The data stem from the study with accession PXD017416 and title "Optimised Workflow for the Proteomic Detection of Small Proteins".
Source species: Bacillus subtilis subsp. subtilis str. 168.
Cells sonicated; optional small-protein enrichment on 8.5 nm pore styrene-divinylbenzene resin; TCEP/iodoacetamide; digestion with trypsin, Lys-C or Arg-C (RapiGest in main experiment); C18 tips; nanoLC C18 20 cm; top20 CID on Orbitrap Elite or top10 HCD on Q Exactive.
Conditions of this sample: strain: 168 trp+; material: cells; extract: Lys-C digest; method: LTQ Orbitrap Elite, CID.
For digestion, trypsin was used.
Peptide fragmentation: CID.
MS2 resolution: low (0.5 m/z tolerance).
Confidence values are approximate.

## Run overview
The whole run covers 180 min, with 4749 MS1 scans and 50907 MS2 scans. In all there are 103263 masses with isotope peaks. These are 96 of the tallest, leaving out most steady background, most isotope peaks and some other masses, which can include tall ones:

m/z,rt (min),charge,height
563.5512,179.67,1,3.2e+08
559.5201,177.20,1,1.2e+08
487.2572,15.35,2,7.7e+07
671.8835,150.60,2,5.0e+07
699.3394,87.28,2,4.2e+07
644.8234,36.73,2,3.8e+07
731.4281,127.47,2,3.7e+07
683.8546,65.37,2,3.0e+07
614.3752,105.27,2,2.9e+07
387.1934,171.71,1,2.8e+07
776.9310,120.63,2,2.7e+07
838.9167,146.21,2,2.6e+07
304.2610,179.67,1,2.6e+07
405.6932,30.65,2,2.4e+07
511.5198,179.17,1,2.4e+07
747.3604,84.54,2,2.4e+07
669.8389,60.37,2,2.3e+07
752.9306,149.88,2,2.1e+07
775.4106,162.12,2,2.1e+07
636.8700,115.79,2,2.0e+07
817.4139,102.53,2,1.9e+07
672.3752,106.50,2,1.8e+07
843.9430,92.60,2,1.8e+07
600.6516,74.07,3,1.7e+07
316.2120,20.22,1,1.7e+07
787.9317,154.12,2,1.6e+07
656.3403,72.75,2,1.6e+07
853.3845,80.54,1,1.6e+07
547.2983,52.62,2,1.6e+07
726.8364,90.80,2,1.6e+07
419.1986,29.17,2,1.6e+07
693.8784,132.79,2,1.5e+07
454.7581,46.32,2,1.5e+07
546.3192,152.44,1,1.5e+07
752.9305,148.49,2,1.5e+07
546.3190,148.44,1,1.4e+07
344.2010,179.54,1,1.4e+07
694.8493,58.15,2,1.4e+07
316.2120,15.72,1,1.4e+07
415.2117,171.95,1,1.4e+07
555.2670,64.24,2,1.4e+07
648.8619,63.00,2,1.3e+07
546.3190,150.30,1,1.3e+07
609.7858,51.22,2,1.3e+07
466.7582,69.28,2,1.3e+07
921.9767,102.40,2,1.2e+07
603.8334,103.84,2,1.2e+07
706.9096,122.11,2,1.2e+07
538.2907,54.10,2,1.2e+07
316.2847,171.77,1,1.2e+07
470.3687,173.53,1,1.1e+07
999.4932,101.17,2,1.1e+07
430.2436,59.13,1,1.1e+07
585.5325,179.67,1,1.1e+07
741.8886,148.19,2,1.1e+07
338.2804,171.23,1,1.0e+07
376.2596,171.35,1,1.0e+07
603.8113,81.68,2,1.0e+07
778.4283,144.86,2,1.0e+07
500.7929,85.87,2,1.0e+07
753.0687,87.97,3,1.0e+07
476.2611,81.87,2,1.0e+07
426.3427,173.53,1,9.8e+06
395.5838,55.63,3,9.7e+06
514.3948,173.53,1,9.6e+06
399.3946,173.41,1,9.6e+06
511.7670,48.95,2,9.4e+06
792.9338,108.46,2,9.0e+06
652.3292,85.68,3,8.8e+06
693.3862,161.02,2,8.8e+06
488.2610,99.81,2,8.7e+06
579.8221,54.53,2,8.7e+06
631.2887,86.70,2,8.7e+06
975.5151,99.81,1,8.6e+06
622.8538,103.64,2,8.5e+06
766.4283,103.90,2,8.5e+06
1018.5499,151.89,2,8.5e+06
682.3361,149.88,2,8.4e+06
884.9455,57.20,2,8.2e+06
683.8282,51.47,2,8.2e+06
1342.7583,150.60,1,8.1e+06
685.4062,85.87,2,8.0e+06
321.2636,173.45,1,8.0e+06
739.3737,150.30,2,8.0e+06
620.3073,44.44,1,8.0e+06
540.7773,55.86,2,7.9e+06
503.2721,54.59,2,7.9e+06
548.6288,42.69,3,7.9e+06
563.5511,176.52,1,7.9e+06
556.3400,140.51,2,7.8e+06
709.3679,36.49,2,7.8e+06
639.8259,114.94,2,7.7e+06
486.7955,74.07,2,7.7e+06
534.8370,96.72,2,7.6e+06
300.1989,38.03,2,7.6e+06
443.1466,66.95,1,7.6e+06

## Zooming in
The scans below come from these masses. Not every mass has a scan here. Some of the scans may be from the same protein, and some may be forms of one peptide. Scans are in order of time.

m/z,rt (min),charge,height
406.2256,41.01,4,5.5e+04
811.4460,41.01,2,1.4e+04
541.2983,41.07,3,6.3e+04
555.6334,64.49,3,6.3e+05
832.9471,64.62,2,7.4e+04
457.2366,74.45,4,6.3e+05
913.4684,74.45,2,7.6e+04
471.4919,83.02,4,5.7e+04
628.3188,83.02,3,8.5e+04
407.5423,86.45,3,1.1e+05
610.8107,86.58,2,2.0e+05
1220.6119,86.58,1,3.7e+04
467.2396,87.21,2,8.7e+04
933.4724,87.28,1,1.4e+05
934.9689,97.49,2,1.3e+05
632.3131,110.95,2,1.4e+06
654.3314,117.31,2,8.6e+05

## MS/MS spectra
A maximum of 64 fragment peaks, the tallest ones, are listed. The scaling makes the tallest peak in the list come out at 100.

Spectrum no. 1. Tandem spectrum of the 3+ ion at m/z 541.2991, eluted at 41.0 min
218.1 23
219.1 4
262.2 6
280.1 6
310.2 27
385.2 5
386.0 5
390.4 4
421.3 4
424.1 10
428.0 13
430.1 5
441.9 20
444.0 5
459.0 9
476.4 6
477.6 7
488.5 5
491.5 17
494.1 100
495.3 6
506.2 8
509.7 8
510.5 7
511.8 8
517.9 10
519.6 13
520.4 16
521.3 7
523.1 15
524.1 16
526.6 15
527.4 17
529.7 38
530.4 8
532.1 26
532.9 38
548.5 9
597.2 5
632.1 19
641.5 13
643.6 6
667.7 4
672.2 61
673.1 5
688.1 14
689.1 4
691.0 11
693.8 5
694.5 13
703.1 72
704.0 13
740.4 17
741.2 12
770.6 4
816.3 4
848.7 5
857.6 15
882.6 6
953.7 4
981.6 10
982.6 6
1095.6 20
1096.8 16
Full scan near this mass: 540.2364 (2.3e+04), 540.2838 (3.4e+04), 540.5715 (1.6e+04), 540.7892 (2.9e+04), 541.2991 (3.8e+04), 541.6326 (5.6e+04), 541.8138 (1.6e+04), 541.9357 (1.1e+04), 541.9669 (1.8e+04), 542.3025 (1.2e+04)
Peak labels:
218.1: y2+
262.2: b3-H2O+
280.1: b3+
385.2: b7++
430.1: y4+
441.9: b8++
491.5: b9++
494.1: y13+++
517.9: y14+++
527.4: y5+
548.5: b10++
641.5: y6+
643.6: y11++
672.2: y12++
703.1: b13++
740.4: y7+ or y13++
882.6: b8+
981.6: b9+
982.6: b9+ M+1
1095.6: b10+
1096.8: b10+ M+1
Best candidate: AAHGLRYIVNPPDAK - 0.99
Source protein: Protein IolH (iolH, P42418)

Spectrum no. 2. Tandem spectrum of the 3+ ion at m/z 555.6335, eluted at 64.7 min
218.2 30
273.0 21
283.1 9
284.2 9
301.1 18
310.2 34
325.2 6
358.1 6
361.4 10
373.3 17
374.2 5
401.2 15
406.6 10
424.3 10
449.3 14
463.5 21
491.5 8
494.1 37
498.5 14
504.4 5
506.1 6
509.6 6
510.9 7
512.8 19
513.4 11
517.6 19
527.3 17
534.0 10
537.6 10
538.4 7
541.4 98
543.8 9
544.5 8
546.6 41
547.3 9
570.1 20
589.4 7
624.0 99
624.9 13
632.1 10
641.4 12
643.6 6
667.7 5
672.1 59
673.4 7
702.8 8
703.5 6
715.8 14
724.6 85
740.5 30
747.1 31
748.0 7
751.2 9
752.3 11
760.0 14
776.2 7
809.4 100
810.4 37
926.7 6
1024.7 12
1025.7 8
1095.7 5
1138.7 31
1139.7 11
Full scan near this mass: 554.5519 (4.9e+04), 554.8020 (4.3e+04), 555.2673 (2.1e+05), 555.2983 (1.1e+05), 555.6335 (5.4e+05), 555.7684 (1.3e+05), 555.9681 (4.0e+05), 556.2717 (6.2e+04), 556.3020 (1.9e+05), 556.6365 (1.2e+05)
Relative to scan 1, the neutral mass is about 43.00 Da heavier. The peaks in common include scan 1's y2+, y5+, y6+, y11++, y12++ and y13+++. Shifted by that mass, divided by the ion's charge: scan 1's b8++ to 463.5, b9+ to 1024.7, b9++ to 512.8, b10+ to 1138.7, b10++ to 570.1.
Peak labels:
218.2: y2+
325.2: b6++
463.5: b8++
494.1: y13+++
512.8: b9++
527.3: y5+
570.1: b10++
641.4: y6+
643.6: y11++
672.1: y12++
724.6: b13++
740.5: y7+ or y13++
760.0: b14++
776.2: y14++
1024.7: b9+
1025.7: b9+ M+1
1138.7: b10+
1139.7: b10+ M+1
Best candidate: [+43.0058]-AAHGLRYIVNPPDAK - 0.75
Source protein: Protein IolH (iolH, P42418), if the peptide is right

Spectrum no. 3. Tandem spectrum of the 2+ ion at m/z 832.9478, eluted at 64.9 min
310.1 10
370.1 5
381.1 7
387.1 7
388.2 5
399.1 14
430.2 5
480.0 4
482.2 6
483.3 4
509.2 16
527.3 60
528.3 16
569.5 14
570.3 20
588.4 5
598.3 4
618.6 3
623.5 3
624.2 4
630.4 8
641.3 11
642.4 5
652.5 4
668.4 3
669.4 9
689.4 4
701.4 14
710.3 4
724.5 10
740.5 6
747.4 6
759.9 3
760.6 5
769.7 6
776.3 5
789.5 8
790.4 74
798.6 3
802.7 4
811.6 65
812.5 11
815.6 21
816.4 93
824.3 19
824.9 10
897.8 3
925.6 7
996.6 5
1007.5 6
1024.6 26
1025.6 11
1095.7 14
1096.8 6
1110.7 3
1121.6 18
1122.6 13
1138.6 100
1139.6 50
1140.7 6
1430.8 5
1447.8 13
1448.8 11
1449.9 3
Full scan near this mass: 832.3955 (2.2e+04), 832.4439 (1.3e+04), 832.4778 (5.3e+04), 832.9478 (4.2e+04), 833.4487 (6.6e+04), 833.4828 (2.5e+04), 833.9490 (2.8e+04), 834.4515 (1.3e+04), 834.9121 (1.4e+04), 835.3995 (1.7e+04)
Peak labels:
430.2: y4+
509.2: y5-H2O+
527.3: y5+
528.3: y5+ M+1
624.2: y6-NH3+
641.3: y6+
642.4: y6+ M+1
724.5: b13++
925.6: b8+
996.6: a9+
1007.5: b9-NH3+
1024.6: b9+
1025.6: b9+ M+1
1110.7: a10+
1121.6: b10-NH3+
1122.6: b10-NH3+ M+1
1138.6: b10+
1139.6: b10+ M+1
1430.8: b13-NH3+
1447.8: b13+
1448.8: b13+ M+1
Best candidate: [+43.0058]-AAHGLRYIVNPPDAK - 0.45
Source protein: Protein IolH (iolH, P42418), if the peptide is right

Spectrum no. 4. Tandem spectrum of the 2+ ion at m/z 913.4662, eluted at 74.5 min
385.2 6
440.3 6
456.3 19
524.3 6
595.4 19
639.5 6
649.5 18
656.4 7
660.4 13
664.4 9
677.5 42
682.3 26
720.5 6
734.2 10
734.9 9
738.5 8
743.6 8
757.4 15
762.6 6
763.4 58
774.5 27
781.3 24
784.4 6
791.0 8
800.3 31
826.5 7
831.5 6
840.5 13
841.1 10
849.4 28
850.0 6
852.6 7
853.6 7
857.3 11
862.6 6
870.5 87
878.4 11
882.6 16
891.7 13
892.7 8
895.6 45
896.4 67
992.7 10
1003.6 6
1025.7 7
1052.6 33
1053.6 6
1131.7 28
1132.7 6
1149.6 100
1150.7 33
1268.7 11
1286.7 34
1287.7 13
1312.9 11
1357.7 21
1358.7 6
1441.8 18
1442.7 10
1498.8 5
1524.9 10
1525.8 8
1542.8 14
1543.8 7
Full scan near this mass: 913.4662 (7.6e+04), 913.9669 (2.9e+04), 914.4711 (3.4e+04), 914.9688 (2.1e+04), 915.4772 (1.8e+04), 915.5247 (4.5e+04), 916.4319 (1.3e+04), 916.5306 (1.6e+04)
Peak labels:
385.2: y3+
649.5: a6+
660.4: b6-NH3+
677.5: b6+
743.6: y12++
757.4: y6-NH3+ or b7-NH3+
774.5: y6+ or b7+
791.0: y13-H2O++
800.3: y13++
840.5: b14++
857.3: y14++
1052.6: y8+
1053.6: y8+ M+1
1131.7: y9-H2O+
1149.6: y9+
1150.7: y9+ M+1
1268.7: y10-H2O+
1286.7: y10+
1287.7: y10+ M+1
1312.9: b11+
1357.7: y11+
1358.7: y11+ M+1
1441.8: b12+
1442.7: b12+ M+1
1524.9: b13-H2O+
1542.8: b13+
1543.8: b13+ M+1
Best candidate: LNLQAHPYDFIETHK - 0.99
Source protein: Protein IolH (iolH, P42418)

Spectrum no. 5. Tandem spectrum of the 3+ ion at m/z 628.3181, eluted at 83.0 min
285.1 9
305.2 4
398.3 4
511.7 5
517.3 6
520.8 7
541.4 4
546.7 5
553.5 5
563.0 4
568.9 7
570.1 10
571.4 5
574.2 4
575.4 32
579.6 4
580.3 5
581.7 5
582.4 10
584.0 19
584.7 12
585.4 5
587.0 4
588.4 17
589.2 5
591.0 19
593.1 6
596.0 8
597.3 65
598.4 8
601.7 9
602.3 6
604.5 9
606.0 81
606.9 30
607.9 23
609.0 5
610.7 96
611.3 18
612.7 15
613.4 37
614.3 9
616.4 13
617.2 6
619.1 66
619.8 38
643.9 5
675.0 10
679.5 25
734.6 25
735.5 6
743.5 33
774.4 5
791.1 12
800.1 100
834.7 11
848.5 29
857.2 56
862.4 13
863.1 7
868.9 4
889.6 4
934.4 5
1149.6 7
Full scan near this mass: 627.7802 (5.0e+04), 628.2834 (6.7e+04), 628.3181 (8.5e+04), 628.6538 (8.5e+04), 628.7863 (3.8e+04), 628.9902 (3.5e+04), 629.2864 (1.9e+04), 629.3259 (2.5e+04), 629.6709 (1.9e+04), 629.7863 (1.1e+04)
Against scan 4, this peptide measures about 57.01 Da heavier. Shared peaks include scan 4's y9+, y12++, y13++ and y14++. Shifted by that mass, divided by the ion's charge: scan 4's b14++ to 868.9.
Peak labels:
285.1: b2+
398.3: b3+
575.4: y9++
580.3: b5-NH3+
597.3: b5+
598.4: b5+ M+1
643.9: y10++
679.5: y11++
734.6: y12-H2O++ or b6+
743.5: y12++
774.4: y6+
791.1: y13-H2O++
800.1: y13++
857.2: y14++
868.9: b14++
889.6: y7+
1149.6: y9+
Best candidate: [+57.0215]-LNLQAHPYDFIETHK - 0.80
Source protein: Protein IolH (iolH, P42418), if the peptide is right

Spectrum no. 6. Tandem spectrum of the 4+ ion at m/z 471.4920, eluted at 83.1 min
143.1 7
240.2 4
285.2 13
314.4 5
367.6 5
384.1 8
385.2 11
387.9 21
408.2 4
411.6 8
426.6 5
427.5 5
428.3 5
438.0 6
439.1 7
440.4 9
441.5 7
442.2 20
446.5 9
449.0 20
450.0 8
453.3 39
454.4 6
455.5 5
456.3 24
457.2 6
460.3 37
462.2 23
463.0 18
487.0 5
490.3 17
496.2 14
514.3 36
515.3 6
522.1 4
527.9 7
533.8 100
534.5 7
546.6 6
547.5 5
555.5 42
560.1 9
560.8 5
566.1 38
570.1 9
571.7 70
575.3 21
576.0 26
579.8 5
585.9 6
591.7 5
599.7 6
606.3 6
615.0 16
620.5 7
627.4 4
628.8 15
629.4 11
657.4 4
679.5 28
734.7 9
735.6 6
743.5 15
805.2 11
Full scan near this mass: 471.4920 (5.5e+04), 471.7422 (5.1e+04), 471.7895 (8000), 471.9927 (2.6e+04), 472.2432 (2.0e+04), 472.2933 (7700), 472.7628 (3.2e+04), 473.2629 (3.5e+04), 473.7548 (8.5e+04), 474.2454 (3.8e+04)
Peak labels:
285.2: b2+
385.2: y3+
387.9: y6++
453.3: y11+++
496.2: y12+++ or y4-H2O+
514.3: y4+
515.3: y4+ M+1
533.8: y13+++
555.5: b9++
571.7: y14+++
575.3: y9++
627.4: y5+
628.8: b10++
679.5: y11++
743.5: y12++
Best candidate: [+57.0215]-LNLQAHPYDFIETHK - 0.75
Source protein: Protein IolH (iolH, P42418), if the peptide is right

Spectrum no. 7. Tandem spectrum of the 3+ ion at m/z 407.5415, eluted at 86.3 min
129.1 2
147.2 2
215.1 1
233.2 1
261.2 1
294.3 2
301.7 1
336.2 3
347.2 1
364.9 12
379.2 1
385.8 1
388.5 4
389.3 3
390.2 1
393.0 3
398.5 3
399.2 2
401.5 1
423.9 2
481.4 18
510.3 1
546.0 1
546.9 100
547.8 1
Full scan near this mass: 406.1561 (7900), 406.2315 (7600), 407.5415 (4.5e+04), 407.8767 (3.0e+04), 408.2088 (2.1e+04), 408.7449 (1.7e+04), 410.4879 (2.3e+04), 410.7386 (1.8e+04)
Peak labels:
364.9: y9+++
481.4: y8++
546.9: y9++
Best candidate: GAMDMIRALDK - 0.99
Source protein: Protein IolH (iolH, P42418)

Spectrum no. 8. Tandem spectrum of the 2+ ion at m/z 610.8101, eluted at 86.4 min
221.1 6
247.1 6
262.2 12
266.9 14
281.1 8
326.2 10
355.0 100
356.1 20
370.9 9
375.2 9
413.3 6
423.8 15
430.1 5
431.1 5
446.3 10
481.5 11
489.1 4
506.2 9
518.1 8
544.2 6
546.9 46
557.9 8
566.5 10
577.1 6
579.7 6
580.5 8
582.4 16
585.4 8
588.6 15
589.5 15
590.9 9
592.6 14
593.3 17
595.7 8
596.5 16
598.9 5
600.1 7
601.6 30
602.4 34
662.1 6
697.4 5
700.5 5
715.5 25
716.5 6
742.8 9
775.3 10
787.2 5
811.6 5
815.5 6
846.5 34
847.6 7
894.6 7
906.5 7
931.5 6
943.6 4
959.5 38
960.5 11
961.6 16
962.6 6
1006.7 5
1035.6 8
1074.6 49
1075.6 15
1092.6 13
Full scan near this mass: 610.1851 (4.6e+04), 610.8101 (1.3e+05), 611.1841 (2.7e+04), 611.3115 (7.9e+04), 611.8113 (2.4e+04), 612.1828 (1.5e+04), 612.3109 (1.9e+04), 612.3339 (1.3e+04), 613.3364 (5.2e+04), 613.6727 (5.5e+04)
Peak labels:
262.2: y2+
375.2: b4+ or y3+
423.8: y7++ or b8++
446.3: y4+
481.5: y8++
506.2: b5+
546.9: y9++
582.4: y10++
585.4: y5-NH3+
602.4: y5+
697.4: y6-H2O+
715.5: y6+
716.5: y6+ M+1
775.3: b7+
846.5: y7+
847.6: y7+ M+1
943.6: y8-H2O+
959.5: b9+
960.5: b9+ M+1
961.6: y8+
962.6: y8+ M+1
1074.6: b10+
1075.6: b10+ M+1
1092.6: y9+
Best candidate: GAMDMIRALDK - 0.99
Source protein: Protein IolH (iolH, P42418)

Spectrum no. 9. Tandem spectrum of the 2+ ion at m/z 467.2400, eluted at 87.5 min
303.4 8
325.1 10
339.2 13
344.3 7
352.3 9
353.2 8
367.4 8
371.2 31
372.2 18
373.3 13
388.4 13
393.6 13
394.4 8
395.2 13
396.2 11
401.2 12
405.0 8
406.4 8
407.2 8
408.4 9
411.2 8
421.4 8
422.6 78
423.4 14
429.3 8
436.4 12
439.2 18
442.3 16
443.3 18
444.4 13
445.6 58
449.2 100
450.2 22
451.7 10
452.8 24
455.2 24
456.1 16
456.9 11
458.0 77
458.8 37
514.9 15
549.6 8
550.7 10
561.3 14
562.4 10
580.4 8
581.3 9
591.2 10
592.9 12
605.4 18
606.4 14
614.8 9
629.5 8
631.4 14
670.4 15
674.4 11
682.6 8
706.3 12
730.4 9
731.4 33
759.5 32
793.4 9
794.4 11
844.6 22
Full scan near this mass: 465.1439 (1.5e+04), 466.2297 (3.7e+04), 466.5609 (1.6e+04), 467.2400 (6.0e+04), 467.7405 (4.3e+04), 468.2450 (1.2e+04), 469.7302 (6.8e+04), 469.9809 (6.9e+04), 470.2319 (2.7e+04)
Peak labels:
373.3: y4+
458.0: p-H2O++
561.3: b4+
631.4: y6+
674.4: b5+
731.4: b6+
759.5: y7+
844.6: b7+
Best candidate: [+43.0058]-MKEELGLA - 0.85
Source protein: Protein IolH (iolH, P42418)

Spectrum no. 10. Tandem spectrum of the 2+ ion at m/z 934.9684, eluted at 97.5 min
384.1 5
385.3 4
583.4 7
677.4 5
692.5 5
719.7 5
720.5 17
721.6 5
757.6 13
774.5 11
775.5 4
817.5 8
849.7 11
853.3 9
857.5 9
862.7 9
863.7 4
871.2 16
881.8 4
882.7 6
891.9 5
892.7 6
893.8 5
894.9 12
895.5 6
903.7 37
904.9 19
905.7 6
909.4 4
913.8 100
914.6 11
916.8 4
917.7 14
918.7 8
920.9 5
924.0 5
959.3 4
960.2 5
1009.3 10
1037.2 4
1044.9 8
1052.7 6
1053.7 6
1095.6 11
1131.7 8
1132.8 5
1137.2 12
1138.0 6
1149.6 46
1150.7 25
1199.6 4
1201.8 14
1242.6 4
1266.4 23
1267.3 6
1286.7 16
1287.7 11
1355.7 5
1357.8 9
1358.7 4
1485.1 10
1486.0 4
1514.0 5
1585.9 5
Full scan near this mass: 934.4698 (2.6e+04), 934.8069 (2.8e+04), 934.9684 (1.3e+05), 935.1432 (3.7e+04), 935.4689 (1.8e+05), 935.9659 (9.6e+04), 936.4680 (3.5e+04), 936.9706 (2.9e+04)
Relative to scan 4, the neutral mass is about 43.00 Da heavier. Shared peaks include that scan's y3+, y8+, y9+, y10+ and y11+. Shifted by that mass: that scan's b6+ to 720.5, b11+ to 1355.7, b13+ to 1585.9.
Peak labels:
385.3: y3+
583.4: b5+
692.5: a6+
720.5: b6+
721.6: b6+ M+1
774.5: y6+
775.5: y6+ M+1
817.5: b7+
1052.7: y8+
1095.6: b9+
1131.7: y9-H2O+
1132.8: y9-H2O+ M+1
1149.6: y9+
1150.7: y9+ M+1
1242.6: b10+
1286.7: y10+
1287.7: y10+ M+1
1355.7: b11+
1357.8: y11+
1358.7: y11+ M+1
1585.9: b13+
Best candidate: [+43.0058]-LNLQAHPYDFIETHK - 0.80
Source protein: Protein IolH (iolH, P42418), if the peptide is right

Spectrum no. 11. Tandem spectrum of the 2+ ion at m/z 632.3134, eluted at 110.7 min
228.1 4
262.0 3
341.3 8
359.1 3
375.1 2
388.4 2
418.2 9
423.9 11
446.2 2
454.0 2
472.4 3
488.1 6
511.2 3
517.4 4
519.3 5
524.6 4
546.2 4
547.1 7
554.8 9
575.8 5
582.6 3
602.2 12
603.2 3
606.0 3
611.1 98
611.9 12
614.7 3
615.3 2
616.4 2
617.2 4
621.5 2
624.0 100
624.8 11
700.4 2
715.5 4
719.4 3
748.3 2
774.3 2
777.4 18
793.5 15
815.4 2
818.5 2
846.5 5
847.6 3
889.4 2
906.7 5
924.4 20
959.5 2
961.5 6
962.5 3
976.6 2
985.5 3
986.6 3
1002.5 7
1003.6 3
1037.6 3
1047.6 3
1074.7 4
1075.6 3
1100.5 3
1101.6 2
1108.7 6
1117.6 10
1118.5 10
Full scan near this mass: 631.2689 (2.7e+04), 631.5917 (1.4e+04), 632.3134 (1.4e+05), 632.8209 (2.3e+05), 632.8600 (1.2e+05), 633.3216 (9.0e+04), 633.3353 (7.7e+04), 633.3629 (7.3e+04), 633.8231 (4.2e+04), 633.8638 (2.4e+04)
Against scan 8, the neutral mass is about 43.01 Da heavier. Shared peaks include that scan's y2+, y4+, y5+, y6+, y7+ and y8+. Moved by the same mass: scan 8's b7+ to 818.5, b9+ to 1002.5, b10+ to 1117.6.
Peak labels:
262.0: y2+
418.2: b4+
423.9: y7++
446.2: y4+
602.2: y5+
603.2: y5+ M+1
715.5: y6+
818.5: b7+
846.5: y7+
847.6: y7+ M+1
889.4: b8+
961.5: y8+
962.5: y8+ M+1
985.5: b9-NH3+
1002.5: b9+
1003.6: b9+ M+1
1100.5: b10-NH3+
1101.6: b10-NH3+ M+1
1117.6: b10+
Best candidate: [+43.0058]-GAMDMIRALDK - 0.85
Source protein: Protein IolH (iolH, P42418)

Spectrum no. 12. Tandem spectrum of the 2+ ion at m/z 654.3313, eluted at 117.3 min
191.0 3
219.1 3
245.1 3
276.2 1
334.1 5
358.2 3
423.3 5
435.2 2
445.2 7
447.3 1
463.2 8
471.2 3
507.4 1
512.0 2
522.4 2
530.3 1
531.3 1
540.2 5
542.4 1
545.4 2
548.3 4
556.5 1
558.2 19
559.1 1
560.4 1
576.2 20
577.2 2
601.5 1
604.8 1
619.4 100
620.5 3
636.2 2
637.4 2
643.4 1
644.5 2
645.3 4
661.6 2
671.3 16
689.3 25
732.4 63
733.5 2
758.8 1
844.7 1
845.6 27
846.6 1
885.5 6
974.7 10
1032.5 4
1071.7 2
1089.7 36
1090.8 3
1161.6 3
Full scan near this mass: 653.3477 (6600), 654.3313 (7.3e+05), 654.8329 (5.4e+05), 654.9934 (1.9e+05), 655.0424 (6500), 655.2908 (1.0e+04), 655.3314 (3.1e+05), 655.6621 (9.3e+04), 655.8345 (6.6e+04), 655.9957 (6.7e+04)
Peak labels:
191.0: a2+
219.1: b2+
276.2: y2+
334.1: b3+
435.2: a4+
445.2: b4-H2O+
463.2: b4+
545.4: y9++
548.3: a5+
558.2: b5-H2O+
559.1: b5-H2O+ M+1
576.2: b5+
577.2: b5+ M+1
619.4: y5+
620.5: y5+ M+1
645.3: p-H2O++
671.3: b6-H2O+
689.3: b6+
732.4: y6+
733.5: y6+ M+1
845.6: y7+
846.6: y7+ M+1
885.5: b8+
974.7: y8+
1032.5: b9+
1089.7: y9+
1090.8: y9+ M+1
1161.6: b10+
Best candidate: SMDELLPVFEK - 0.99
Source protein: Protein IolH (iolH, P42418)

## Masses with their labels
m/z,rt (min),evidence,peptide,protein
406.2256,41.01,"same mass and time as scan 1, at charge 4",AAHGLRYIVNPPDAK,iolH
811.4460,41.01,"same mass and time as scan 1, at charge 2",AAHGLRYIVNPPDAK,iolH
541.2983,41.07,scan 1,AAHGLRYIVNPPDAK,iolH
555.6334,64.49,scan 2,[+43.0058]-AAHGLRYIVNPPDAK (uncertain),"iolH, if the peptide is right"
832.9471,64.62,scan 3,[+43.0058]-AAHGLRYIVNPPDAK (only a guess),"iolH, if the peptide is right"
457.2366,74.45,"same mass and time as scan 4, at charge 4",LNLQAHPYDFIETHK,iolH
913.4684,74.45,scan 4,LNLQAHPYDFIETHK,iolH
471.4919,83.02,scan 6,[+57.0215]-LNLQAHPYDFIETHK (uncertain),"iolH, if the peptide is right"
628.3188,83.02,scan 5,[+57.0215]-LNLQAHPYDFIETHK (uncertain),"iolH, if the peptide is right"
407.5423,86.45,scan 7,GAMDMIRALDK,iolH
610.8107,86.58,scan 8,GAMDMIRALDK,iolH
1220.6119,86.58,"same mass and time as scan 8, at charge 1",GAMDMIRALDK,iolH
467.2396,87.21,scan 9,[+43.0058]-MKEELGLA,iolH
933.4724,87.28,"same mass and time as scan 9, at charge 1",[+43.0058]-MKEELGLA,iolH
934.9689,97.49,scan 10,[+43.0058]-LNLQAHPYDFIETHK (uncertain),"iolH, if the peptide is right"
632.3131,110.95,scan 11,[+43.0058]-GAMDMIRALDK,iolH
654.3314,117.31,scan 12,SMDELLPVFEK,iolH

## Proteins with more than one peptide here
- Scans 1, 4, 7, 8, 9, 11 and 12: 5 peptides of Protein IolH (iolH, P42418). These scans cover residues 127-137, 142-167, 213-227 and 282-289 of its 289 residues. Scans 2, 3, 5, 6 and 10 may belong here too.